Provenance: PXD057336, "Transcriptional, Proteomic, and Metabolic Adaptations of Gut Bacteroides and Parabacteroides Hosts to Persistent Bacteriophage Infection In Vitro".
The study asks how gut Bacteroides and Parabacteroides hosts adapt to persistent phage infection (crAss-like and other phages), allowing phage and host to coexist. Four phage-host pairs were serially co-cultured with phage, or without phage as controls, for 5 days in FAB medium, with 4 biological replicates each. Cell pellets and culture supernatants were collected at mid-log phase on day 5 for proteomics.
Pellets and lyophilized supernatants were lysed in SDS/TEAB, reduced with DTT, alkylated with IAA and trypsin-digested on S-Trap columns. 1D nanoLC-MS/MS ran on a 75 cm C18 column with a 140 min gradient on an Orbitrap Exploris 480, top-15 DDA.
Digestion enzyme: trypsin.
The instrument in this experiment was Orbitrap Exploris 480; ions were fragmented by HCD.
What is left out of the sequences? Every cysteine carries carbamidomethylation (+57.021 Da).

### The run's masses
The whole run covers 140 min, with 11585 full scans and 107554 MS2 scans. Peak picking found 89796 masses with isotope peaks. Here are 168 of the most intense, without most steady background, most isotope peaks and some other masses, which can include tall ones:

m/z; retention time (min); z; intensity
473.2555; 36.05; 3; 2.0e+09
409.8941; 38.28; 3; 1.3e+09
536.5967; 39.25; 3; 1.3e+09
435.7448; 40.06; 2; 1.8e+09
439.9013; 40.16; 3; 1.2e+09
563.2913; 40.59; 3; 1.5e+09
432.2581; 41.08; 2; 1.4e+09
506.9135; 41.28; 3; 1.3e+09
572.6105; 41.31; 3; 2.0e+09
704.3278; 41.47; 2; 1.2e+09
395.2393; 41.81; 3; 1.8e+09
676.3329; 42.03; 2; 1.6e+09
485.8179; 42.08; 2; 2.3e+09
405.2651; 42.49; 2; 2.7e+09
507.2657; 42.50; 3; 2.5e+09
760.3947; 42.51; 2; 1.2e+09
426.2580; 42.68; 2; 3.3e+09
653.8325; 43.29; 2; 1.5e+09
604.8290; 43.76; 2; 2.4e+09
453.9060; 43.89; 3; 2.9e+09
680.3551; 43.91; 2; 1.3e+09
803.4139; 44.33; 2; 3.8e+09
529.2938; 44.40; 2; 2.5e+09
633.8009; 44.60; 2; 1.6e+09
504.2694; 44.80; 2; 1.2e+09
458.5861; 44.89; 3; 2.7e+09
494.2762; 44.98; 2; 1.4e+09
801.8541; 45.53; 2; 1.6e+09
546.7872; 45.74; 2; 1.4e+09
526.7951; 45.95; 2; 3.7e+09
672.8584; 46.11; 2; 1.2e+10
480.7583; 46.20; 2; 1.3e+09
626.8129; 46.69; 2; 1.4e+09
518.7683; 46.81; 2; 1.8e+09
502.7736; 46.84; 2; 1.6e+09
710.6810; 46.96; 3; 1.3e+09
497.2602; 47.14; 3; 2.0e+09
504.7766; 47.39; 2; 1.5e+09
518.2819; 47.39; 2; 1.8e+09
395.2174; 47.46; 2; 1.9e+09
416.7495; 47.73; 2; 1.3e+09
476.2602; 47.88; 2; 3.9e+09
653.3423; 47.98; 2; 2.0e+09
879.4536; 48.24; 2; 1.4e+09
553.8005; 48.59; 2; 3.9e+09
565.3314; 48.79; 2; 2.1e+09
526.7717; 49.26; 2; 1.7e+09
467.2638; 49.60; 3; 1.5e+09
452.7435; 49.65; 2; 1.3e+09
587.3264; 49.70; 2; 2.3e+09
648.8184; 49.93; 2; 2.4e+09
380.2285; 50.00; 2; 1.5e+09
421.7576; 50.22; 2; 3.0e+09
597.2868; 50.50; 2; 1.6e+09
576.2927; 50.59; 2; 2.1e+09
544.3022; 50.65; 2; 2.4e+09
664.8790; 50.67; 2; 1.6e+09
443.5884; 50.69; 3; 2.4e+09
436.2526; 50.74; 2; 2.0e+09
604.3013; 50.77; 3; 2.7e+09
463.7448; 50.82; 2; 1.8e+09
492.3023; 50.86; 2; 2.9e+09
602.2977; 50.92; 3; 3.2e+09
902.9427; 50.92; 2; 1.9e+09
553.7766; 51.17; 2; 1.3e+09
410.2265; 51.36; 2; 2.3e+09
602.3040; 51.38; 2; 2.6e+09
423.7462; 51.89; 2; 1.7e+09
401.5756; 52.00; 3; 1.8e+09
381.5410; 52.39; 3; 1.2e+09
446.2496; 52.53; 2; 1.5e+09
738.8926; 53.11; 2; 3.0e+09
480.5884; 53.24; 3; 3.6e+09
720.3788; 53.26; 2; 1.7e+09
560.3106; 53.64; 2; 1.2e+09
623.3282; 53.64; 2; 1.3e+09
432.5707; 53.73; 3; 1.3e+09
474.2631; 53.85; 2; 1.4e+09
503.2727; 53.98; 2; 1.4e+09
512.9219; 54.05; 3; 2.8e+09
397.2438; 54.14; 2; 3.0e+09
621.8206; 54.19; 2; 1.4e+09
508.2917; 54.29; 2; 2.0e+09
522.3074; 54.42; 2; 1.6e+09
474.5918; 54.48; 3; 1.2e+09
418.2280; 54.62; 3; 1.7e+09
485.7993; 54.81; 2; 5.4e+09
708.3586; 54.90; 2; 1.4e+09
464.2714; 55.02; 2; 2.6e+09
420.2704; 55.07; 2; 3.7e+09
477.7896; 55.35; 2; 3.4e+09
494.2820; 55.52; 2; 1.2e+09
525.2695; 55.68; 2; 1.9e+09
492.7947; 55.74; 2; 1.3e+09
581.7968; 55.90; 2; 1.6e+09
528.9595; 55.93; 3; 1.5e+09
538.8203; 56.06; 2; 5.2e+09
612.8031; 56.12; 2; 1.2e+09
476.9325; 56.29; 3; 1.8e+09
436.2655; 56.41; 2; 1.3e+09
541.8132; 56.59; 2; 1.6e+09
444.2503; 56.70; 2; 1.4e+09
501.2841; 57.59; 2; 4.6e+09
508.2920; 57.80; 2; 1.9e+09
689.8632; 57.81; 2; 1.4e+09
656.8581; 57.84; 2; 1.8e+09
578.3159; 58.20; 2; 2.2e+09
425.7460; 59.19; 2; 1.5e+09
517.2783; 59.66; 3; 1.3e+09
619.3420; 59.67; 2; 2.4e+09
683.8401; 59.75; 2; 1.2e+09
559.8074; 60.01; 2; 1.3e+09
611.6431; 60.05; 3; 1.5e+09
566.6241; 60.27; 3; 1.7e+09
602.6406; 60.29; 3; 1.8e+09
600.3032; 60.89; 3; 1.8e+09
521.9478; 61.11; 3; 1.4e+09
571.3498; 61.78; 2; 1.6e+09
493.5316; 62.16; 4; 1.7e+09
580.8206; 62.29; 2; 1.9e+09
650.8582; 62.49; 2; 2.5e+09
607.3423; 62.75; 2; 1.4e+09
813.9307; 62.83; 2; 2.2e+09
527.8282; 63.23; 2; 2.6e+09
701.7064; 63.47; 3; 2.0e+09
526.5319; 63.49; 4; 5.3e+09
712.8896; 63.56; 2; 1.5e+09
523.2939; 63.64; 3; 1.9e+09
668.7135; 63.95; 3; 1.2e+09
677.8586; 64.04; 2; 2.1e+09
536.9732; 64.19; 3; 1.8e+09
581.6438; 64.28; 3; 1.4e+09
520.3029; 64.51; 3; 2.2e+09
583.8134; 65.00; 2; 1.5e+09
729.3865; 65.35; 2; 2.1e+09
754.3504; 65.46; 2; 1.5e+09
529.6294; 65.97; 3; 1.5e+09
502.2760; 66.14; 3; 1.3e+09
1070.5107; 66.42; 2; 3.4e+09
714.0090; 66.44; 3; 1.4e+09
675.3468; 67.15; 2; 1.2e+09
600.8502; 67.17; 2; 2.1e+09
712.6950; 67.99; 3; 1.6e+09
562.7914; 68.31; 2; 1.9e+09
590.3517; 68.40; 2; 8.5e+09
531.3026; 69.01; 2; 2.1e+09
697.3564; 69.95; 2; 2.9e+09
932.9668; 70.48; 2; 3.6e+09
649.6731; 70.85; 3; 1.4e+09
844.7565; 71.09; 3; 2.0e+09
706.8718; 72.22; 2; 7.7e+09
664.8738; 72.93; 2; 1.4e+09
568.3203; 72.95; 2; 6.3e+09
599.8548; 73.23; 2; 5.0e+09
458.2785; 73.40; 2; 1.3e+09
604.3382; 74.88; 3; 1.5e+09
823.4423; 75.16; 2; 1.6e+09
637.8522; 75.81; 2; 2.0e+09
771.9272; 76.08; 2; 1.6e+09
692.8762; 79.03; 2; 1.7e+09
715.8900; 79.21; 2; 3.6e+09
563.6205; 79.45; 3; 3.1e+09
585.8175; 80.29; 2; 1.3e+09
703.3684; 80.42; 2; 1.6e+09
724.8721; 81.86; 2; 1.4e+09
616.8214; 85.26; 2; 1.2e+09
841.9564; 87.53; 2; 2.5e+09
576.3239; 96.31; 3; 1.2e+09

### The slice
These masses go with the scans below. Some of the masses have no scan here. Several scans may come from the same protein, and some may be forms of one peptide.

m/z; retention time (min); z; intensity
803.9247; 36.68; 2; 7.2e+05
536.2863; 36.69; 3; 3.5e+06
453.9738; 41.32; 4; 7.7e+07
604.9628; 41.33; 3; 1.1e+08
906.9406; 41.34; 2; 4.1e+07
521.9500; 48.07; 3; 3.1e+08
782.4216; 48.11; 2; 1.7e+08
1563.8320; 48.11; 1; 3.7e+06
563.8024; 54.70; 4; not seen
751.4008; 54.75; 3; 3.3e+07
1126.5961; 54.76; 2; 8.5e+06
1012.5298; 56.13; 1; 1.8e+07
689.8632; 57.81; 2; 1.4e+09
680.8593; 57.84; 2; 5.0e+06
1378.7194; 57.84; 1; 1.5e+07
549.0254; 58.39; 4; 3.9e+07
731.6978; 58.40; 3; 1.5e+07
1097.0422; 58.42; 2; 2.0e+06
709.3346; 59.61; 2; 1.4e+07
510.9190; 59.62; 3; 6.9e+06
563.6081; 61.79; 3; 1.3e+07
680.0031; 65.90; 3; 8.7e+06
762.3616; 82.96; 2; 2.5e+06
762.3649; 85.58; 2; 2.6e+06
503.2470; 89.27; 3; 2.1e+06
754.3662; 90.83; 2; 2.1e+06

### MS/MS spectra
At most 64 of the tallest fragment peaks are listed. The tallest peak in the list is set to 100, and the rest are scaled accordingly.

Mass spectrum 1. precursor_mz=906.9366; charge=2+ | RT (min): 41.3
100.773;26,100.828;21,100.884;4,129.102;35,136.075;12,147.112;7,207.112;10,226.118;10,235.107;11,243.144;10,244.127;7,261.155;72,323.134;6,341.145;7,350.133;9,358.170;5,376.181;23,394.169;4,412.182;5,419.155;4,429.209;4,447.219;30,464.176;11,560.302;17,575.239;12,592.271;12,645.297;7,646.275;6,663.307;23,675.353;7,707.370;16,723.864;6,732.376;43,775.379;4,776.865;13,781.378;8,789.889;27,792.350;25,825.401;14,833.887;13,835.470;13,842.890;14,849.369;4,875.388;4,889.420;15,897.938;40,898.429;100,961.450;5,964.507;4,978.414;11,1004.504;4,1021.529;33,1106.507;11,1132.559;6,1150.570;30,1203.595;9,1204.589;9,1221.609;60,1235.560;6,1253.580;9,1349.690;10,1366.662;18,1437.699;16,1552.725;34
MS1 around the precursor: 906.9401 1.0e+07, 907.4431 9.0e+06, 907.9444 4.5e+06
Proposed sequence: YADNKAEGEKFLADNK (firm)
From: Peptidyl-prolyl cis-trans isomerase (EAJ06_00045, A0A4Q5HIP4, Bacteroides intestinalis)
Ions assigned:
y1-H2O	129.10
Imm-Y	136.08
y1	147.11
a2	207.11
b2	235.11
y2-H2O	243.14
y2-NH3	244.13
y2	261.16
b3	350.13
y3-H2O	358.17
y3	376.18
y4-H2O	429.21
y4	447.22
b4	464.18
y5	560.30
b5-NH3	575.24
b5	592.27
b6-H2O	645.30
b6-NH3	646.28
b6	663.31
y12²⁺	675.35
y6	707.37
y13-NH3²⁺	723.86
y13²⁺	732.38
b14²⁺	776.87
y14-NH3²⁺	781.38
y14²⁺	789.89
b7	792.35
y15²⁺	825.40
b15²⁺	833.89
y7	835.47
b8	849.37
prec-H2O²⁺	897.94
prec-NH3²⁺	898.43
y8	964.51
b9	978.41
y9-NH3	1004.50
y9	1021.53
b10	1106.51
y10-H2O	1132.56
y10	1150.57
y11-H2O	1203.60
y11-NH3	1204.59
y11	1221.61
b11-H2O	1235.56
b11	1253.58
y12	1349.69
b12	1366.66
b13	1437.70
b14	1552.73

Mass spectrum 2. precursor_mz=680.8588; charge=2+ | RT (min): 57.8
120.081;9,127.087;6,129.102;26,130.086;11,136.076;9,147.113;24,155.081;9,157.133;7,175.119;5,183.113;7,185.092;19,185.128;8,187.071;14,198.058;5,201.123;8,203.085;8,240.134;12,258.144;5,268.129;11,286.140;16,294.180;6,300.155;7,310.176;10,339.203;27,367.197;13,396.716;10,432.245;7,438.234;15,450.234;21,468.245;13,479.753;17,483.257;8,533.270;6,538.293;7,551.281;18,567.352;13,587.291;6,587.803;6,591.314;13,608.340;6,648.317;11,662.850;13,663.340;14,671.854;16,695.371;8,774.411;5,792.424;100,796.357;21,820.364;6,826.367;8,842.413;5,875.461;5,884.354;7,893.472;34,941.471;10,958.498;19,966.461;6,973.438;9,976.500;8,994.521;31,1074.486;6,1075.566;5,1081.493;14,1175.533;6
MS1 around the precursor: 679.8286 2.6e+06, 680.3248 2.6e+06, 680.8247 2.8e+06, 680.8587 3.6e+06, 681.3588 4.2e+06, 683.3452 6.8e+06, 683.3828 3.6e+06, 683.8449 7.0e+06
Proposed sequence: EGVVT(-18.01)TPSGLQYK (fair); alternatively EGVVTT(-18.01)PSGLQYK (speculative)
The peaks do not settle the modification site.
From: Peptidyl-prolyl cis-trans isomerase (EAJ06_00045, A0A4Q5HIP4, Bacteroides intestinalis)
Ions assigned for the leading candidate:
y1-H2O	129.10
y1-NH3	130.09
Imm-Y	136.08
y1	147.11
int(VT(-18.01))	183.11
int(T(-18.01)T)	185.09
b2	187.07
a3	258.14
b3-H2O	268.13
b3	286.14
y2	310.18
int(GVVT(-18.01))	339.20
b4-H2O	367.20
y7²⁺	396.72
y3	438.23
b5-H2O	450.23
b5	468.25
y9-H2O²⁺	479.75
int(PSGLQ)	483.26
y10²⁺	538.29
b6-H2O	551.28
y5-NH3	591.31
y5	608.34
prec-H2O²⁺	671.85
y6	695.37
y7-H2O	774.41
y7	792.42
y8-H2O	875.46
y8	893.47
y9-H2O	958.50
y9	976.50

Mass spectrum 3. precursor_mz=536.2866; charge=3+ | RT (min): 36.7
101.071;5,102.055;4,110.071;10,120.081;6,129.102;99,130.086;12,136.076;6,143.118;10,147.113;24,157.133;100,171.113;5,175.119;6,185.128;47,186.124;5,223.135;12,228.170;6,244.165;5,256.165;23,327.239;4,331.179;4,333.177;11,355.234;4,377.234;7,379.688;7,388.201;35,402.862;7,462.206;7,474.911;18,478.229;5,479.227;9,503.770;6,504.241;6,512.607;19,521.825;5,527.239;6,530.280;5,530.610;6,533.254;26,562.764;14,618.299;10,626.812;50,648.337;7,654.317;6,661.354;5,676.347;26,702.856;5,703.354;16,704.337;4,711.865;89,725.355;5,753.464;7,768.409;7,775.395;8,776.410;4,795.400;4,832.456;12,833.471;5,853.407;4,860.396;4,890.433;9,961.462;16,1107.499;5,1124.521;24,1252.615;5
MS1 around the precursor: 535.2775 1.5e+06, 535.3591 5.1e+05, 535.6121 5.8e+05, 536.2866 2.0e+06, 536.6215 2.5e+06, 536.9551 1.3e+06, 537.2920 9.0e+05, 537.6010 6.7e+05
Proposed sequence: ALAVKYADNKAEGEK (firm)
From: Peptidyl-prolyl cis-trans isomerase (EAJ06_00045, A0A4Q5HIP4, Bacteroides intestinalis)
Ions assigned:
Imm-E	102.06
y1-H2O	129.10
y1-NH3	130.09
Imm-Y	136.08
int(AV-CO)	143.12
y1	147.11
a2	157.13
int(AV)	171.11
b2	185.13
a3	228.17
b3	256.17
a4	327.24
y6²⁺	331.18
y3	333.18
b4	355.23
y7-NH3²⁺	379.69
y7²⁺	388.20
y13³⁺	474.91
int(KYAD)	478.23
y14³⁺	512.61
prec-H2O³⁺	530.28
prec-NH3³⁺	530.61
y5	533.25
y10²⁺	562.76
y11-NH3²⁺	618.30
y11²⁺	626.81
y6	661.35
y12²⁺	676.35
y13-H2O²⁺	702.86
y13-NH3²⁺	703.35
y13²⁺	711.87
y14²⁺	768.41
y7	775.40
b8	832.46
y9	961.46
y10-NH3	1107.50
y10	1124.52
y11	1252.62

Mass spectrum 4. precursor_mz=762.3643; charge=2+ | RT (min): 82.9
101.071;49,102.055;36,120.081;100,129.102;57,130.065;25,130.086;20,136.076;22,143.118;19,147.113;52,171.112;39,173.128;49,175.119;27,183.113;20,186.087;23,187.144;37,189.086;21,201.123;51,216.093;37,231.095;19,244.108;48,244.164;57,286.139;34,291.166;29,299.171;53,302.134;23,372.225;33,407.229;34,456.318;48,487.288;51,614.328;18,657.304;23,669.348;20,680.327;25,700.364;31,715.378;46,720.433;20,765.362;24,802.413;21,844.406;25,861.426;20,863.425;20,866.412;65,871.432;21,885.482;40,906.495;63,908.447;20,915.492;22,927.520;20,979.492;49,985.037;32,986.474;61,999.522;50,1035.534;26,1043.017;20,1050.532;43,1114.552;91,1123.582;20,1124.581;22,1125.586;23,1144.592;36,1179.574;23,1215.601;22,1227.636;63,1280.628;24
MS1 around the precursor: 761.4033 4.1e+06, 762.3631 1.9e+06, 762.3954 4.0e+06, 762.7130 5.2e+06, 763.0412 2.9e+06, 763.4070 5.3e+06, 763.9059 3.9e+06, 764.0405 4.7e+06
Proposed sequence: GWTEALTMM(+15.99)PVGSK (tentative); alternatively GWTEALTM(+15.99)MPVGSK (tentative)
The peaks do not settle the modification site.
From: Peptidyl-prolyl cis-trans isomerase (EAJ06_00045, A0A4Q5HIP4, Bacteroides intestinalis)
Ions assigned for the leading candidate:
Imm-E	102.06
y1-H2O	129.10
y1-NH3	130.09
y1	147.11
b2	244.11
y3	291.17
int(TEA)	302.13
y4-H2O	372.23
y5	487.29
y7	765.36
y8-CH4SO	802.41
y8	866.41
y9-CH4SO	915.49
y9	979.49
y10	1050.53
y11	1179.57
y12	1280.63
Apparently also in the isolation window: STVNTKETIEFEGETYPLVK (3+), giving b2 189.09, y4 456.32, y6 720.43, b8 861.43, y8 906.50, y9 1035.53

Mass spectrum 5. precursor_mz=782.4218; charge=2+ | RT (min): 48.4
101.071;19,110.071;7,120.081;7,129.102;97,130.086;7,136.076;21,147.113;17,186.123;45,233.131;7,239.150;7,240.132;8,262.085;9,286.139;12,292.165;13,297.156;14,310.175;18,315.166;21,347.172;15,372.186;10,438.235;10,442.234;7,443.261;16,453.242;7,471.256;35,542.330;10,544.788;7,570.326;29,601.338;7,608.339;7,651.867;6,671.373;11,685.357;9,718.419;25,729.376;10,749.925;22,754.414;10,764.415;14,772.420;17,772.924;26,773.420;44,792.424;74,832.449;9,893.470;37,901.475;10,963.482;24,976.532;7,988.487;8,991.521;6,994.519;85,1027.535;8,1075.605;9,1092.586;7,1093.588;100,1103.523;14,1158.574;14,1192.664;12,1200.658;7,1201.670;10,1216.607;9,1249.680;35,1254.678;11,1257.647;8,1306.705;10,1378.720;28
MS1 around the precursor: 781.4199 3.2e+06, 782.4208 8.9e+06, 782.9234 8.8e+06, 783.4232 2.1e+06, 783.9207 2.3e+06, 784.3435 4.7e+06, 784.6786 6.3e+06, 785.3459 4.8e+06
Proposed sequence: GKEGVVTTPSGLQYK (firm)
From: Peptidyl-prolyl cis-trans isomerase (EAJ06_00045, A0A4Q5HIP4, Bacteroides intestinalis)
Ions assigned:
Imm-Q	101.07
y1-H2O	129.10
y1-NH3	130.09
Imm-Y	136.08
y1	147.11
b2	186.12
int(EGV)	286.14
y2-H2O	292.17
b3-H2O	297.16
y2	310.18
b3	315.17
b4	372.19
y3	438.24
a5	443.26
b5-H2O	453.24
b5	471.26
a6	542.33
b6	570.33
y5	608.34
b7	671.37
b8-H2O	754.41
b8	772.42
prec-H2O²⁺	773.42
y7	792.42
y8	893.47
y9	994.52
y10	1093.59
y11	1192.66
y12	1249.68
b13	1254.68
y13	1378.72

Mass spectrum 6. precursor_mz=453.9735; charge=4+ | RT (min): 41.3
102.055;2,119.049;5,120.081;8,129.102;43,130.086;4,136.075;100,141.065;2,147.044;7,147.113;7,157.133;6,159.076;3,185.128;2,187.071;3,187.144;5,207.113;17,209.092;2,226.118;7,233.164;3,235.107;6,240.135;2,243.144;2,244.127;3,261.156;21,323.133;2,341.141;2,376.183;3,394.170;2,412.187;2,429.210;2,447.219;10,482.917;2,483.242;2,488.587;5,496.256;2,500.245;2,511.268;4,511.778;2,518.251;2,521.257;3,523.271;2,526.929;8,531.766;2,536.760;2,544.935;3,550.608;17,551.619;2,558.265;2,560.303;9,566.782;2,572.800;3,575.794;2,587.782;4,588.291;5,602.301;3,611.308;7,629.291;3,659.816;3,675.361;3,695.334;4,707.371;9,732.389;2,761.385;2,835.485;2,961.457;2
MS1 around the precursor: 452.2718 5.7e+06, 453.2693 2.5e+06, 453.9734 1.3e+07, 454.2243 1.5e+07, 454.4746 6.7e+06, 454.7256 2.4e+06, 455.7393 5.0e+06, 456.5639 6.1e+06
The same neutral mass as scan 1, in a different charge state and at about the same time. Recurring here: that scan's b2, y1, y2, y3, y4, y5, y6 and y12²⁺.
Proposed sequence: YADNKAEGEKFLADNK (firm)
From: Peptidyl-prolyl cis-trans isomerase (EAJ06_00045, A0A4Q5HIP4, Bacteroides intestinalis)
Ions assigned:
Imm-E	102.06
Imm-F	120.08
y1-H2O	129.10
y1-NH3	130.09
Imm-Y	136.08
y1	147.11
int(LA-CO)	157.13
int(AD-CO)	159.08
int(LA)	185.13
int(AD)	187.07
a2	207.11
b2	235.11
y2-H2O	243.14
y2-NH3	244.13
y2	261.16
y3	376.18
y4-H2O	429.21
y4	447.22
y13³⁺	488.59
y9²⁺	511.27
b14³⁺	518.25
y14³⁺	526.93
y15³⁺	550.61
y5	560.30
y10-H2O²⁺	566.78
y10²⁺	575.79
y11-H2O²⁺	602.30
y11²⁺	611.31
y12²⁺	675.36
y6	707.37

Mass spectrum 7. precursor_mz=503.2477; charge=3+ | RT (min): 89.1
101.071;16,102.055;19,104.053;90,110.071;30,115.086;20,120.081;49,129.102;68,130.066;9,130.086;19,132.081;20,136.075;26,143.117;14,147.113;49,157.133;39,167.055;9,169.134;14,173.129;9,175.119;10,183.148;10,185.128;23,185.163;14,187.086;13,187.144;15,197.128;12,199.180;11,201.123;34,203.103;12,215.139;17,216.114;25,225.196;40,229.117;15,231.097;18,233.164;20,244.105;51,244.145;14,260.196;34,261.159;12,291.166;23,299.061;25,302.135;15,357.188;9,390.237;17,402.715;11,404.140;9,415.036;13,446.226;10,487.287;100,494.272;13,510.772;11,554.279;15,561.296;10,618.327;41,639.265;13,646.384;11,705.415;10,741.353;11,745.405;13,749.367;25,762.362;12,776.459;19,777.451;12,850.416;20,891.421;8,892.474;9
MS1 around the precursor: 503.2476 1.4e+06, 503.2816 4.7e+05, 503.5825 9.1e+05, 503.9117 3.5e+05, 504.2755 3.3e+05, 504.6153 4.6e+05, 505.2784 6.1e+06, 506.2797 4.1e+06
Proposed sequence: GWTEALTMMPVGSK (firm)
From: Peptidyl-prolyl cis-trans isomerase (EAJ06_00045, A0A4Q5HIP4, Bacteroides intestinalis)
Ions assigned:
Imm-E	102.06
Imm-M	104.05
y1-H2O	129.10
y1-NH3	130.09
y1	147.11
a2	216.11
b2	244.11
y5²⁺	244.15
y3	291.17
int(TEA)	302.14
y4	390.24
y5	487.29
y6	618.33
b7-H2O	741.35
y7	749.37
y8	850.42

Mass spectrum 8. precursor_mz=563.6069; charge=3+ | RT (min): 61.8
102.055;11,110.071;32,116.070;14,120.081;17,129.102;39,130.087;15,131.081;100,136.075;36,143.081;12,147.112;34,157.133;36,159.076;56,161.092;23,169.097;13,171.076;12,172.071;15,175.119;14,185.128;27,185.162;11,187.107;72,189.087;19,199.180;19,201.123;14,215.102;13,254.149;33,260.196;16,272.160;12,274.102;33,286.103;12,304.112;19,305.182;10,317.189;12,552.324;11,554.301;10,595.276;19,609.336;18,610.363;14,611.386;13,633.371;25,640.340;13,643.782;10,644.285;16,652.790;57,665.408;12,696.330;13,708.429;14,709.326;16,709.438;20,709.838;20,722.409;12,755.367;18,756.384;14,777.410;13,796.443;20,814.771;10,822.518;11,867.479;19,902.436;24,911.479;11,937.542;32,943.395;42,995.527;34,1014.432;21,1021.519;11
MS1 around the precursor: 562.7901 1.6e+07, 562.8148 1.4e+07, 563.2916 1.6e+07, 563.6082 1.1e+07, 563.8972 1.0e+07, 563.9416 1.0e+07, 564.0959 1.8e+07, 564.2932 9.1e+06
Proposed sequence: GTLIDGTEFDSSYKR (firm)
From: Peptidyl-prolyl cis-trans isomerase (EAJ06_00045, A0A4Q5HIP4, Bacteroides intestinalis)
Ions assigned:
Imm-E	102.06
Imm-F	120.08
a2	131.08
Imm-Y	136.08
b2	159.08
y1	175.12
b3-H2O	254.15
b3	272.16
int(DGT)	274.10
y10²⁺	595.28
y5	640.34
y11-H2O²⁺	643.78
y11-H2O²⁺ 13C	644.29
y11²⁺	652.79
y12²⁺	709.33
y6	755.37
y7	902.44

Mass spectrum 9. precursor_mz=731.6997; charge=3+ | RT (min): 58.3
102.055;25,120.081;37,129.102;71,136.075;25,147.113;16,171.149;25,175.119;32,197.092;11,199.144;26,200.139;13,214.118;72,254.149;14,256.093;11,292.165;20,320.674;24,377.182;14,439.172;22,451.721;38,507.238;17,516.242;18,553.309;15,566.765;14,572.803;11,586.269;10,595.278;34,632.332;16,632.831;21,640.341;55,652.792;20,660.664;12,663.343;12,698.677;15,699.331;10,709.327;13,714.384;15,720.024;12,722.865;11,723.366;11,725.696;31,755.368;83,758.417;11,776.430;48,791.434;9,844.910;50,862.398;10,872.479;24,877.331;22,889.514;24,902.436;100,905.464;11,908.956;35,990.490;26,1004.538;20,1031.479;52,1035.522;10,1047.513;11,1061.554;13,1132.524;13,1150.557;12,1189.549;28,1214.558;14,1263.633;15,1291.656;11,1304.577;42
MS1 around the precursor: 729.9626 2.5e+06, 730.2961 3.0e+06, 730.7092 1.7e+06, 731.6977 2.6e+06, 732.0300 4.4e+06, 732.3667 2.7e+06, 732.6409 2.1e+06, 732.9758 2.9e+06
Against scan 8, this peptide measures about 504.28 Da heavier. Shared peaks include that scan's y1, y5, y6, y7, y10²⁺, y11²⁺ and y12²⁺. Shifted by that mass: that scan's b2 to 663.34 (b6 here), b3 to 776.43 (b7 here).
Proposed sequence: VNYKGTLIDGTEFDSSYKR (firm)
From: Peptidyl-prolyl cis-trans isomerase (EAJ06_00045, A0A4Q5HIP4, Bacteroides intestinalis)
Ions assigned:
Imm-E	102.06
Imm-F	120.08
Imm-Y	136.08
y1	175.12
b2-NH3	197.09
b2	214.12
int(YK)	292.17
y5²⁺	320.67
b3	377.18
y7²⁺	451.72
y8-H2O²⁺	507.24
y8²⁺	516.24
y4	553.31
y9²⁺	566.77
b11-H2O²⁺	572.80
y10-H2O²⁺	586.27
y10²⁺	595.28
y5	640.34
y11²⁺	652.79
y17³⁺	660.66
b6	663.34
y18³⁺	698.68
y12²⁺	709.33
prec-H2O³⁺	725.70
y6	755.37
b7-H2O	758.42
b7	776.43
y15²⁺	844.91
b8	889.51
y7	902.44
y16²⁺	908.96
y17²⁺	990.49
b9	1004.54
y8	1031.48
y18²⁺	1047.51
b10	1061.55
y9	1132.52
y10	1189.55
b12	1291.66
y11	1304.58

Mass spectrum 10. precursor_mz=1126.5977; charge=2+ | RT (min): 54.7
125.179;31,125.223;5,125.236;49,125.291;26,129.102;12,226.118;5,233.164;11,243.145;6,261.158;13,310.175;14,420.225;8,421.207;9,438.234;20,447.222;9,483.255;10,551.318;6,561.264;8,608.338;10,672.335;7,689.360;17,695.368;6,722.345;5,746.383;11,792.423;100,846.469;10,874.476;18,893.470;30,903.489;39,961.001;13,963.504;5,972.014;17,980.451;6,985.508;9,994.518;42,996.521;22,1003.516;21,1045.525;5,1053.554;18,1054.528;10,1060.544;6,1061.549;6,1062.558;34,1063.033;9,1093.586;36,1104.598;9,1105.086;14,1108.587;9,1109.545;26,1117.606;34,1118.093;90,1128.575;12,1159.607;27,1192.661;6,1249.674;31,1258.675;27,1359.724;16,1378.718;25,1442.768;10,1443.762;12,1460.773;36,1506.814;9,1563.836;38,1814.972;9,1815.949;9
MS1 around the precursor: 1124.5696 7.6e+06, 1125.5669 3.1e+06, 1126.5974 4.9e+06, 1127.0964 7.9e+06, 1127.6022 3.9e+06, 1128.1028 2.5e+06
Compared with scan 5, the neutral mass is about 688.35 Da heavier. Shared peaks include that scan's y5, y7, y8, y9, y10, y11, y12 and y13. Shifted by that mass: that scan's b2 to 874.48 (b8 here), b3 to 1003.52 (b9 here), b4 to 1060.54 (b10 here), b5 to 1159.61 (b11 here), b6 to 1258.68 (b12 here).
Proposed sequence: FLADNKGKEGVVTTPSGLQYK (firm)
From: Peptidyl-prolyl cis-trans isomerase (EAJ06_00045, A0A4Q5HIP4, Bacteroides intestinalis)
Ions assigned:
y1-H2O	129.10
a2	233.16
int(NK)	243.15
b2	261.16
y2	310.18
y3-H2O	420.23
y3-NH3	421.21
y3	438.23
b4	447.22
int(PSGLQ)	483.26
y4	551.32
b5	561.26
y5	608.34
b6-NH3	672.34
b6	689.36
y6	695.37
b7	746.38
y7	792.42
y16²⁺	846.47
b8	874.48
y8	893.47
y17²⁺	903.49
y18²⁺	961.00
b19-NH3²⁺	963.50
b19²⁺	972.01
b9-H2O	985.51
y9	994.52
y19²⁺	996.52
b9	1003.52
b20²⁺	1053.55
b10	1060.54
b10 13C	1061.55
y10	1093.59
prec-NH3²⁺	1118.09
b11	1159.61
y11	1192.66
y12	1249.67
b12	1258.68
b13	1359.72
y13	1378.72
b14-H2O	1442.77
b14-H2O 13C	1443.76
b14	1460.77
y14	1506.81
y15	1563.84
b18	1814.97

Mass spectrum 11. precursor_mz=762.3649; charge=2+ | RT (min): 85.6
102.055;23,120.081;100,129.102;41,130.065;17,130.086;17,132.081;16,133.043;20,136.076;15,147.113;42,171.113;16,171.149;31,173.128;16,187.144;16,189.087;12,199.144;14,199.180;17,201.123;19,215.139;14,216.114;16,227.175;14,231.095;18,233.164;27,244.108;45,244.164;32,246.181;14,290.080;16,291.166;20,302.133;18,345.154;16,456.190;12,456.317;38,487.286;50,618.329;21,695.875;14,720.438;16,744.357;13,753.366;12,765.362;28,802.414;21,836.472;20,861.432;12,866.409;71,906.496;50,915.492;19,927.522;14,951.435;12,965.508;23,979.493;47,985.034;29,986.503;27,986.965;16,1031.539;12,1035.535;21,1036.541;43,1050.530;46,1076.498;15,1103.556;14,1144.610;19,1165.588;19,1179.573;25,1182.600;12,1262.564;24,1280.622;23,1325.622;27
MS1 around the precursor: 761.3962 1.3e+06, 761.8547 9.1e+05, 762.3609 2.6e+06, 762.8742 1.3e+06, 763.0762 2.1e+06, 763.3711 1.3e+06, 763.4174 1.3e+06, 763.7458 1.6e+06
Relative to scan 7, this peptide measures about 15.99 Da heavier. Recurring here: that scan's b2, y1, y3, y5 and y6. Moved by the same mass: that scan's y7 to 765.36, y8 to 866.41.
Proposed sequence: GWTEALTM(+15.99)MPVGSK (good)
From: Peptidyl-prolyl cis-trans isomerase (EAJ06_00045, A0A4Q5HIP4, Bacteroides intestinalis)
Ions assigned:
Imm-E	102.06
y1-H2O	129.10
y1-NH3	130.09
y1	147.11
a2	216.11
b2	244.11
y3	291.17
int(TEA)	302.13
b3	345.15
b4-H2O	456.19
y5	487.29
y6	618.33
prec-H2O²⁺	753.37
y7	765.36
y8-CH4SO	802.41
y8	866.41
y9-CH4SO	915.49
y9	979.49
y10	1050.53
y11	1179.57
y12	1280.62
Apparently also in the isolation window: STVNTKETIEFEGETYPLVK (3+), giving b2 189.09, y2 246.18, y4 456.32, b8 861.43, y8 906.50, y9 1035.54, b10 1103.56, y10 1182.60

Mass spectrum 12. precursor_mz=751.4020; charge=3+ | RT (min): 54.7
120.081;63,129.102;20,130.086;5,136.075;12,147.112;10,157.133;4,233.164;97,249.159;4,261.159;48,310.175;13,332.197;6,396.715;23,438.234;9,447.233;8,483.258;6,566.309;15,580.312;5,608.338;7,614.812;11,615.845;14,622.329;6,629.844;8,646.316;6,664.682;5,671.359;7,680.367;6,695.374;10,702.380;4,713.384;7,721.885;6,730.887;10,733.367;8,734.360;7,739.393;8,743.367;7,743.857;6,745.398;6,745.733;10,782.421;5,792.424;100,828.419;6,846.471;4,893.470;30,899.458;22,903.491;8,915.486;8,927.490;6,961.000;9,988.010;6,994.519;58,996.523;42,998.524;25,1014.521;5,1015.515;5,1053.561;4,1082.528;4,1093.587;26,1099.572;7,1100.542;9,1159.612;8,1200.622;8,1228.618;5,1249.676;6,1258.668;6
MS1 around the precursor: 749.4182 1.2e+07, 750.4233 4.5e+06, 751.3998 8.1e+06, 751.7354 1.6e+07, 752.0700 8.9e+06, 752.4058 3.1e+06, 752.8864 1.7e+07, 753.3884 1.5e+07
The same neutral mass as scan 10, in a different charge state and at about the same time. The peaks in common include that scan's y8, y9, y10, y12, y16²⁺, y17²⁺, y18²⁺ and y19²⁺.
Proposed sequence: FLADNKGKEGVVTTPSGLQYK (firm)
From: Peptidyl-prolyl cis-trans isomerase (EAJ06_00045, A0A4Q5HIP4, Bacteroides intestinalis)
Ions assigned:
Imm-F	120.08
y1-H2O	129.10
y1-NH3	130.09
Imm-Y	136.08
y1	147.11
a2	233.16
b2	261.16
y2	310.18
b3	332.20
y7²⁺	396.72
y3	438.23
int(PSGLQ)	483.26
b11²⁺	580.31
y5	608.34
b12²⁺	629.84
int(PSGLQY)	646.32
y19³⁺	664.68
b13²⁺	680.37
y6	695.37
y20³⁺	702.38
b14-H2O²⁺	721.89
b14²⁺	730.89
prec-H2O³⁺	745.40
prec-H2O³⁺ 13C	745.73
y15²⁺	782.42
y7	792.42
y16²⁺	846.47
y8	893.47
y17²⁺	903.49
y18²⁺	961.00
y19-NH3²⁺	988.01
y9	994.52
y19²⁺	996.52
y10	1093.59
b11	1159.61
y12	1249.68
b12	1258.67

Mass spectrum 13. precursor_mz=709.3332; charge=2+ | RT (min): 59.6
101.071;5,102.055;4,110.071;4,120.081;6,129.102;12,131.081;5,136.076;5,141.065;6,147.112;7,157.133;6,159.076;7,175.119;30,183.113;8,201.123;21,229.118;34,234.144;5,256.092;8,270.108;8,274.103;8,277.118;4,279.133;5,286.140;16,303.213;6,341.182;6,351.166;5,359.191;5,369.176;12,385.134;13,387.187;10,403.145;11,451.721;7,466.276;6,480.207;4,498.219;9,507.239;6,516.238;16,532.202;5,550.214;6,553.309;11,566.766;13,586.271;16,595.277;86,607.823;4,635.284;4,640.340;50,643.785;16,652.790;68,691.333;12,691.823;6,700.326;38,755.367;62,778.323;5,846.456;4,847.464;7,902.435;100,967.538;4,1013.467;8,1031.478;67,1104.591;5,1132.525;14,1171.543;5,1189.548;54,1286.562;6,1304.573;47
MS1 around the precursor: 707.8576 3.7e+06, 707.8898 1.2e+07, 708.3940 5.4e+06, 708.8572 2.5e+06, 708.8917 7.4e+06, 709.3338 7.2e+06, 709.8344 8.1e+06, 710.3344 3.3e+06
Against scan 8, this peptide measures about 271.15 Da lighter. Shared peaks include that scan's y1, y5, y6, y7, y10²⁺ and y11²⁺.
Proposed sequence: IDGTEFDSSYKR (firm)
From: Peptidyl-prolyl cis-trans isomerase (EAJ06_00045, A0A4Q5HIP4, Bacteroides intestinalis)
Ions assigned:
Imm-E	102.06
Imm-F	120.08
int(GT-CO)	131.08
Imm-Y	136.08
int(GT-H2O)	141.07
int(GT)	159.08
y1	175.12
a2	201.12
b2	229.12
int(DGT-H2O)	256.09
int(DGT)	274.10
int(EF)	277.12
b3	286.14
y2	303.21
a4	359.19
b4-H2O	369.18
b4	387.19
int(DGTE)	403.15
y7²⁺	451.72
y3	466.28
b5-H2O	498.22
y8-H2O²⁺	507.24
y4	553.31
y9²⁺	566.77
y10-H2O²⁺	586.27
y10²⁺	595.28
y5	640.34
y11-H2O²⁺	643.79
y11²⁺	652.79
prec-H2O²⁺	700.33
y6	755.37
b7	778.32
y7	902.44
y8-H2O	1013.47
y8	1031.48
y9	1132.53
y10-H2O	1171.54
y10	1189.55
y11-H2O	1286.56
y11	1304.57

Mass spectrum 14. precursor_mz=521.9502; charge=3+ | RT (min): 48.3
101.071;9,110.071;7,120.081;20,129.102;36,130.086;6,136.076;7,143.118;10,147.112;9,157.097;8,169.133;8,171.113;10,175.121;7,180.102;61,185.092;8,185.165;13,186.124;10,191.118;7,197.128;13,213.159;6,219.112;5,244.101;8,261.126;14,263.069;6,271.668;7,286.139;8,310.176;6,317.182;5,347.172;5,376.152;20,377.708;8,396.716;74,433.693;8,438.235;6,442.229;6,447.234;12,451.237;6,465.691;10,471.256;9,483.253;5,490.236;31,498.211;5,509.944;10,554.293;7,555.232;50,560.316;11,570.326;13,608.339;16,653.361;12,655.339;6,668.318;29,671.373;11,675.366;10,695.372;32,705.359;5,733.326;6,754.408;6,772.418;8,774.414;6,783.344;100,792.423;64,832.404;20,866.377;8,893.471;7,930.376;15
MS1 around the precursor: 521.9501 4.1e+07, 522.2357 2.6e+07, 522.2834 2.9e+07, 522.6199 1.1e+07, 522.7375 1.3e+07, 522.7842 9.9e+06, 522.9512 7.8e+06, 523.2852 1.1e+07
Same neutral mass as scan 5, at another charge and at about the same time. The peaks in common include scan 5's b7, b8, y1, y2, y3, y5, y7 and y8.
Proposed sequence: GKEGVVTTPSGLQYK (firm)
From: Peptidyl-prolyl cis-trans isomerase (EAJ06_00045, A0A4Q5HIP4, Bacteroides intestinalis)
Ions assigned:
Imm-Q	101.07
y1-H2O	129.10
y1-NH3	130.09
Imm-Y	136.08
y1	147.11
b2	186.12
int(EGV)	286.14
y2	310.18
b8-H2O²⁺	377.71
y7²⁺	396.72
y3	438.24
b5	471.26
int(PSGLQ)	483.25
b6	570.33
y5	608.34
b7-H2O	653.36
b7	671.37
y6	695.37
b8-H2O	754.41
b8	772.42
y7-H2O	774.41
y7	792.42
y8	893.47
Apparently also in the isolation window: LM(+15.99)DIGCYR (2+), giving b2 261.13, b3 376.15, y3 498.21, y4 555.23, y5 668.32, y6 783.34, y7 930.38

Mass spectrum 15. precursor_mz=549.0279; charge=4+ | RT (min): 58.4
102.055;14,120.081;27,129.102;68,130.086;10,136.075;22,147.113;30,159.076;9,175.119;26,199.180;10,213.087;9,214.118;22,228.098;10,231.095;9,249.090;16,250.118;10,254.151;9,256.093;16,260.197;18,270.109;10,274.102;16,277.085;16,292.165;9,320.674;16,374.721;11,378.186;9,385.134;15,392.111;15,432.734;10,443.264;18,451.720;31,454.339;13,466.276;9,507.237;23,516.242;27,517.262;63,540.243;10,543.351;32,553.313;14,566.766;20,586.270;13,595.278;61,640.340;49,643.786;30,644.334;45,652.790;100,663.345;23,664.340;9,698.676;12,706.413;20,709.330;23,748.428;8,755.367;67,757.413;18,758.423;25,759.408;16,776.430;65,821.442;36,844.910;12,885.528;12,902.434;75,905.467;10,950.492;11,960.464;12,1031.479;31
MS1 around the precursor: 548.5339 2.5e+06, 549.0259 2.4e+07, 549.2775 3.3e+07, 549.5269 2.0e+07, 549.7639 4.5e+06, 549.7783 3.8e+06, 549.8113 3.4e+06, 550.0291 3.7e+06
Same neutral mass as scan 9, in a different charge state and at about the same time. The peaks in common include that scan's y8, y8²⁺, y9²⁺, y10²⁺, y11²⁺, y12²⁺, y15²⁺ and y18³⁺.
Proposed sequence: VNYKGTLIDGTEFDSSYKR (firm)
From: Peptidyl-prolyl cis-trans isomerase (EAJ06_00045, A0A4Q5HIP4, Bacteroides intestinalis)
Ions assigned:
Imm-E	102.06
Imm-F	120.08
Imm-Y	136.08
int(GT)	159.08
y1	175.12
int(TE-H2O)	213.09
b2	214.12
int(TE)	231.10
int(DGT-H2O)	256.09
int(DGT)	274.10
int(YK)	292.17
y5²⁺	320.67
y6²⁺	378.19
y7²⁺	451.72
y3	466.28
y8-H2O²⁺	507.24
y8²⁺	516.24
y4	553.31
y9²⁺	566.77
y10-H2O²⁺	586.27
y10²⁺	595.28
y5	640.34
y11-H2O²⁺	643.79
y11²⁺	652.79
b6	663.35
y18³⁺	698.68
y12²⁺	709.33
y6	755.37
b7-H2O	758.42
b7-NH3	759.41
b7	776.43
y15²⁺	844.91
y7	902.43
y8	1031.48
Apparently also in the isolation window: M(+15.99)EDYPSVLK (2+), giving y1 147.11, y2 260.20, b2 277.09, b3 392.11, y5 543.35, y6 706.41, y7 821.44

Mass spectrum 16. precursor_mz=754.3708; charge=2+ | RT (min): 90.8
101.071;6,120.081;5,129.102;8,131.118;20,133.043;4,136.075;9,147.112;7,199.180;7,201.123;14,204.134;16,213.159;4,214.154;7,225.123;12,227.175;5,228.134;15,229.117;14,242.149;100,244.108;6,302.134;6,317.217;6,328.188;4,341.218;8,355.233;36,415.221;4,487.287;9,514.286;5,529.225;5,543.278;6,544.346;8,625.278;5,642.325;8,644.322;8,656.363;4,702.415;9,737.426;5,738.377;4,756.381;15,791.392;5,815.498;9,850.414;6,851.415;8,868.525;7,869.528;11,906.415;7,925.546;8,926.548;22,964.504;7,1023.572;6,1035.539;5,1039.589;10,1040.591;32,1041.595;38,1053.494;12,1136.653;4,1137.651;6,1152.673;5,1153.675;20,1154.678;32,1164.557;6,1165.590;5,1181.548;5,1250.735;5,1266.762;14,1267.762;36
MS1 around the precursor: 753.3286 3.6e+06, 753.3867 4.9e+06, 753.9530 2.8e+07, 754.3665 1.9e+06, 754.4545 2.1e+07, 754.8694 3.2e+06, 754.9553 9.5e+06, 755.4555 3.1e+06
Same neutral mass as scan 7, at another charge, but 2 min later. The peaks in common include scan 7's b2, y1, y5 and y8.
Proposed sequence: GWTEALTMMPVGSK (good)
From: Peptidyl-prolyl cis-trans isomerase (EAJ06_00045, A0A4Q5HIP4, Bacteroides intestinalis)
Ions assigned:
y1-H2O	129.10
y1	147.11
b2	244.11
y5	487.29
y8	850.41
Apparently also in the isolation window: IQIINGPNINLLGK (2+), giving y2 204.13, b2 242.15, y3 317.22, b3 355.23, y5 544.35, y8 868.53, y9 925.55, y10 1039.59, y11 1152.67

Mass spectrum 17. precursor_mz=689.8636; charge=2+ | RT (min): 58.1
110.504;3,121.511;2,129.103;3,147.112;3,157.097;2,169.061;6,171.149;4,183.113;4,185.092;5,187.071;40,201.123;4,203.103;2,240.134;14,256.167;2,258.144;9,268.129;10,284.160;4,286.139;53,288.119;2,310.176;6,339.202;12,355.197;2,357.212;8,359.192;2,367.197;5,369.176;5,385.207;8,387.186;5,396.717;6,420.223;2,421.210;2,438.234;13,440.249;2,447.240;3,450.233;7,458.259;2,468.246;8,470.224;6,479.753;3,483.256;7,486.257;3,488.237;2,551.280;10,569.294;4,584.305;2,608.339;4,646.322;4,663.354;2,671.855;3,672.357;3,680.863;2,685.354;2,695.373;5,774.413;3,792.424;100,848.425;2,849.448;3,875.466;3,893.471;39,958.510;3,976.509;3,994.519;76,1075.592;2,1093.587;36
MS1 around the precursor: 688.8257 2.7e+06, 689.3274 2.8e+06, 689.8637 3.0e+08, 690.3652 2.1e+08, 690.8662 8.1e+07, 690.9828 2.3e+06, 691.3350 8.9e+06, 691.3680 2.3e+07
Compared with scan 14, this peptide measures about 185.12 Da lighter. The peaks in common include scan 14's y1, y2, y3, y5, y6, y7, y7²⁺ and y8. Moved by the same mass: scan 14's b5 to 286.14 (b3 here), b6 to 385.21 (b4 here), b7 to 486.26 (b5 here).
Proposed sequence: EGVVTTPSGLQYK (firm)
From: Peptidyl-prolyl cis-trans isomerase (EAJ06_00045, A0A4Q5HIP4, Bacteroides intestinalis)
Ions assigned:
y1-H2O	129.10
y1	147.11
int(GV)	157.10
b2-H2O	169.06
int(VT-H2O)	183.11
int(PS)	185.09
b2	187.07
int(VT)	201.12
int(TT)	203.10
int(GVV)	256.17
a3	258.14
b3-H2O	268.13
b3	286.14
y2	310.18
int(PSGL)	355.20
a4	357.21
b4-H2O	367.20
b4	385.21
int(TTPS)	387.19
y7²⁺	396.72
y3-H2O	420.22
y3-NH3	421.21
y3	438.23
y8²⁺	447.24
a5	458.26
b5-H2O	468.25
int(PSGLQ)	483.26
b5	486.26
b6-H2O	569.29
y5	608.34
int(PSGLQY)	646.32
prec-H2O²⁺	680.86
y6	695.37
y7-H2O	774.41
y7	792.42
y8-H2O	875.47
y8	893.47
y9-H2O	976.51
y9	994.52
y10	1093.59

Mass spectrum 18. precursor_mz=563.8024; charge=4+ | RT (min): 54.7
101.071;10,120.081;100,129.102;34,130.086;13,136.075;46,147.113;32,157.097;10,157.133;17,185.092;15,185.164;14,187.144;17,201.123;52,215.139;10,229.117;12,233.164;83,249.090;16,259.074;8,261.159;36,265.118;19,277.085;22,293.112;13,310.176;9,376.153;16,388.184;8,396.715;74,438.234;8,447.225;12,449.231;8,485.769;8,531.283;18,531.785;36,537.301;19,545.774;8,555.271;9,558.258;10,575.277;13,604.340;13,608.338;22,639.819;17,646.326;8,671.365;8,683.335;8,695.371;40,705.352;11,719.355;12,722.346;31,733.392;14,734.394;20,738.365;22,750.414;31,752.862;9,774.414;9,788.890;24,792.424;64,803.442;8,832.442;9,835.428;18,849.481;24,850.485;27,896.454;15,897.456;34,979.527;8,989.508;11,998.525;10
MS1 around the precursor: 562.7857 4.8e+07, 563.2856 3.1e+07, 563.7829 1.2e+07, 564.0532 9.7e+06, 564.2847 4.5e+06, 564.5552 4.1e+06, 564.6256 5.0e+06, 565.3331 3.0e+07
The same neutral mass as scan 10, at another charge and at about the same time. Recurring here: that scan's b2, b4, y2, y3, y5, y6 and y7.
Proposed sequence: FLADNKGKEGVVTTPSGLQYK (good)
From: Peptidyl-prolyl cis-trans isomerase (EAJ06_00045, A0A4Q5HIP4, Bacteroides intestinalis)
Ions assigned:
Imm-Q	101.07
Imm-F	120.08
y1-H2O	129.10
y1-NH3	130.09
Imm-Y	136.08
y1	147.11
int(GV)	157.10
int(PS)	185.09
int(VT)	201.12
a2	233.16
b2	261.16
y2	310.18
y7²⁺	396.72
y3	438.23
b4	447.23
y5	608.34
b13-H2O²⁺	671.37
y6	695.37
y7-H2O	774.41
y7	792.42

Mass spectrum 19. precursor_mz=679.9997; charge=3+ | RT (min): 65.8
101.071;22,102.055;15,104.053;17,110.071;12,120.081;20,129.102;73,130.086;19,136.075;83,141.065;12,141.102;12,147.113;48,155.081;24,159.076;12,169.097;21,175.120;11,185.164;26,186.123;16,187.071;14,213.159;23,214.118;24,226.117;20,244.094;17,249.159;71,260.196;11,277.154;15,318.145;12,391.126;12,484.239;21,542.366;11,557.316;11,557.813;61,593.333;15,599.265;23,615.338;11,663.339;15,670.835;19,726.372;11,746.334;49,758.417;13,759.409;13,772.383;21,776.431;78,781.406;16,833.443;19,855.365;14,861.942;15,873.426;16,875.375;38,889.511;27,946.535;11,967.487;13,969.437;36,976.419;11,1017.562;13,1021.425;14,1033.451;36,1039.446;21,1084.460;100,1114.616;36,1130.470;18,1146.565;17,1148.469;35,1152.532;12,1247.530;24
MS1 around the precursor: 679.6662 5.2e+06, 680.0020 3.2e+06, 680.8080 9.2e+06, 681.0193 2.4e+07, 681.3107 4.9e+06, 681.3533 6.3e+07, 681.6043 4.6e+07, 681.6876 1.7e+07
Proposed sequence: VNYKGTLIDGTEFDSSYK via the M+1 peak (firm)
From: Peptidyl-prolyl cis-trans isomerase (EAJ06_00045, A0A4Q5HIP4, Bacteroides intestinalis)
Ions assigned:
Imm-E	102.06
Imm-F	120.08
y1-H2O	129.10
y1-NH3	130.09
Imm-Y	136.08
y1	147.11
a2	186.12
b2	214.12
y4	484.24
y5	599.27
b6	663.34
y6	746.33
b7-H2O	758.42
b7	776.43
y7	875.38
b8	889.51
y8	976.42
y9	1033.45
y10-H2O	1130.47
y10	1148.47

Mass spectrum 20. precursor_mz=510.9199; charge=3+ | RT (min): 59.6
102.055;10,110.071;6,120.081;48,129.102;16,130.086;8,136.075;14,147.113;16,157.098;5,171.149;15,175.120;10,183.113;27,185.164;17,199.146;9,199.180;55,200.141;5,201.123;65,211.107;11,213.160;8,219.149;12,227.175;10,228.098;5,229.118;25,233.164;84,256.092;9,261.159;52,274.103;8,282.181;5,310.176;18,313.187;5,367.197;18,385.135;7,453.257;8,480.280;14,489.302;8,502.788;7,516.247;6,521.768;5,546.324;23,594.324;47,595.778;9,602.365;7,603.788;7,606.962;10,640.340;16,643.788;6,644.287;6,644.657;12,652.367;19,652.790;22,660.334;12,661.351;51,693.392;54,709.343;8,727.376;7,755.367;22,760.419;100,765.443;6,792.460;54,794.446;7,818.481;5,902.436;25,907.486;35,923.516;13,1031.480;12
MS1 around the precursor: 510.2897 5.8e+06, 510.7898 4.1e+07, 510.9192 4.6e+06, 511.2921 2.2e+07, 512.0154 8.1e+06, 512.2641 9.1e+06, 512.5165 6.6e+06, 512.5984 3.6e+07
Relative to scan 13, the neutral mass is about 113.09 Da heavier. The two peak together, so the shorter may have broken off the longer in the ion source. The peaks in common include that scan's y1, y5, y6, y7, y8 and y11²⁺.
Proposed sequence: LIDGTEFDSSYKR (good)
From: Peptidyl-prolyl cis-trans isomerase (EAJ06_00045, A0A4Q5HIP4, Bacteroides intestinalis)
Ions assigned:
Imm-E	102.06
Imm-F	120.08
Imm-Y	136.08
y1	175.12
a2	199.18
b2	227.18
int(DGT-H2O)	256.09
int(DGT)	274.10
y8²⁺	516.25
y5	640.34
y11-H2O²⁺	643.79
y11-H2O²⁺ 13C	644.29
y11²⁺	652.79
y6	755.37
y7	902.44
y8	1031.48

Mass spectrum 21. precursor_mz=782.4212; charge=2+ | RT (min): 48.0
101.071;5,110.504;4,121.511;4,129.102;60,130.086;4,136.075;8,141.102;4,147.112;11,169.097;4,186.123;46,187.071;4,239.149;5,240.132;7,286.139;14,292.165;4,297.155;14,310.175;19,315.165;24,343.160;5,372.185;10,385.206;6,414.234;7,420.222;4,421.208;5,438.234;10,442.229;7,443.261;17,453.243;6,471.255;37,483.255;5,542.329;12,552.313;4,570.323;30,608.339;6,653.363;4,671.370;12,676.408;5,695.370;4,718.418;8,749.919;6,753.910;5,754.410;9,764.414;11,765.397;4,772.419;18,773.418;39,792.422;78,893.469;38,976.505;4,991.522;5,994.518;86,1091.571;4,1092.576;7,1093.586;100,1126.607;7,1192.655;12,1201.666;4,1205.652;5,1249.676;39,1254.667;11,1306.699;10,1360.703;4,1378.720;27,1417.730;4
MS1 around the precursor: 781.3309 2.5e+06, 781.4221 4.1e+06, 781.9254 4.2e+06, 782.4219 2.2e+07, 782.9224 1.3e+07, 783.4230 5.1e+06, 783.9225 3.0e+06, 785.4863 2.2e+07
Same neutral mass as scan 14, in a different charge state and at about the same time. Shared peaks include that scan's b8, y1, y2, y3, y5, y6, y7 and y8.
Proposed sequence: GKEGVVTTPSGLQYK (firm)
From: Peptidyl-prolyl cis-trans isomerase (EAJ06_00045, A0A4Q5HIP4, Bacteroides intestinalis)
Ions assigned:
Imm-Q	101.07
y1-H2O	129.10
y1-NH3	130.09
Imm-Y	136.08
y1	147.11
b2-NH3	169.10
b2	186.12
int(EG)	187.07
int(EGV)	286.14
y2-H2O	292.17
b3-H2O	297.16
y2	310.18
b3	315.17
int(TPSG)	343.16
b4	372.19
int(EGVV)	385.21
int(KEGV)	414.23
y3-H2O	420.22
y3-NH3	421.21
y3	438.23
a5	443.26
b5-H2O	453.24
b5	471.26
int(PSGLQ)	483.26
a6	542.33
b6-H2O	552.31
b6	570.32
y5	608.34
b7-H2O	653.36
b7	671.37
y6	695.37
y14²⁺	753.91
b8-H2O	754.41
b8	772.42
prec-H2O²⁺	773.42
y7	792.42
y8	893.47
y9-H2O	976.51
y9	994.52
y10	1093.59
b12	1126.61
y11	1192.66
y12	1249.68
b13	1254.67
y13-H2O	1360.70
y13	1378.72
b14	1417.73

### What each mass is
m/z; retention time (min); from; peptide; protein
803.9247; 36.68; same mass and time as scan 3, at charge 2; ALAVKYADNKAEGEK; Peptidyl-prolyl cis-trans isomerase (A0A4Q5HIP4)
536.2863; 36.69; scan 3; ALAVKYADNKAEGEK; Peptidyl-prolyl cis-trans isomerase (A0A4Q5HIP4)
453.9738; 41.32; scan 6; YADNKAEGEKFLADNK; Peptidyl-prolyl cis-trans isomerase (A0A4Q5HIP4)
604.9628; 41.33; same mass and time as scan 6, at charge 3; YADNKAEGEKFLADNK; Peptidyl-prolyl cis-trans isomerase (A0A4Q5HIP4)
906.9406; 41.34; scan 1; YADNKAEGEKFLADNK; Peptidyl-prolyl cis-trans isomerase (A0A4Q5HIP4)
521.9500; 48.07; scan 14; GKEGVVTTPSGLQYK; Peptidyl-prolyl cis-trans isomerase (A0A4Q5HIP4)
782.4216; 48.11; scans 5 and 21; GKEGVVTTPSGLQYK; Peptidyl-prolyl cis-trans isomerase (A0A4Q5HIP4)
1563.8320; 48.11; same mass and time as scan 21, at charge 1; GKEGVVTTPSGLQYK; Peptidyl-prolyl cis-trans isomerase (A0A4Q5HIP4)
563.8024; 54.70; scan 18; FLADNKGKEGVVTTPSGLQYK; Peptidyl-prolyl cis-trans isomerase (A0A4Q5HIP4)
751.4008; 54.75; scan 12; FLADNKGKEGVVTTPSGLQYK; Peptidyl-prolyl cis-trans isomerase (A0A4Q5HIP4)
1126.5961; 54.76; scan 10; FLADNKGKEGVVTTPSGLQYK; Peptidyl-prolyl cis-trans isomerase (A0A4Q5HIP4)
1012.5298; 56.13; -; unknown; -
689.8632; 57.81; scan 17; EGVVTTPSGLQYK; Peptidyl-prolyl cis-trans isomerase (A0A4Q5HIP4)
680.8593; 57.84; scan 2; EGVVT(-18.01)TPSGLQYK (site uncertain); Peptidyl-prolyl cis-trans isomerase (A0A4Q5HIP4)
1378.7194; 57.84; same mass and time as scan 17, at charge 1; EGVVTTPSGLQYK; Peptidyl-prolyl cis-trans isomerase (A0A4Q5HIP4)
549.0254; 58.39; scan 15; VNYKGTLIDGTEFDSSYKR; Peptidyl-prolyl cis-trans isomerase (A0A4Q5HIP4)
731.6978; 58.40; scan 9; VNYKGTLIDGTEFDSSYKR; Peptidyl-prolyl cis-trans isomerase (A0A4Q5HIP4)
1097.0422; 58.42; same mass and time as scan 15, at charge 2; VNYKGTLIDGTEFDSSYKR; Peptidyl-prolyl cis-trans isomerase (A0A4Q5HIP4)
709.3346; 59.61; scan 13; IDGTEFDSSYKR; Peptidyl-prolyl cis-trans isomerase (A0A4Q5HIP4)
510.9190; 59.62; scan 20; LIDGTEFDSSYKR; Peptidyl-prolyl cis-trans isomerase (A0A4Q5HIP4)
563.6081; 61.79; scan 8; GTLIDGTEFDSSYKR; Peptidyl-prolyl cis-trans isomerase (A0A4Q5HIP4)
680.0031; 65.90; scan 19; VNYKGTLIDGTEFDSSYK via the M+1 peak; Peptidyl-prolyl cis-trans isomerase (A0A4Q5HIP4)
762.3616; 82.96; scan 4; GWTEALTMM(+15.99)PVGSK (site uncertain); Peptidyl-prolyl cis-trans isomerase (A0A4Q5HIP4)
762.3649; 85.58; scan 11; GWTEALTM(+15.99)MPVGSK; Peptidyl-prolyl cis-trans isomerase (A0A4Q5HIP4)
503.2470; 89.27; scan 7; GWTEALTMMPVGSK; Peptidyl-prolyl cis-trans isomerase (A0A4Q5HIP4)
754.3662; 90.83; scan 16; GWTEALTMMPVGSK; Peptidyl-prolyl cis-trans isomerase (A0A4Q5HIP4)

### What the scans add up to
- Scans 1, 2, 3, 4, 5, 6, 7, 8, 9, 10, 11, 12, 13, 14, 15, 16, 17, 18, 19, 20 and 21: 11 peptides of Peptidyl-prolyl cis-trans isomerase (EAJ06_00045, A0A4Q5HIP4, Bacteroides intestinalis). These scans cover residues 153-188, 206-224 and 238-251 of its 288 residues.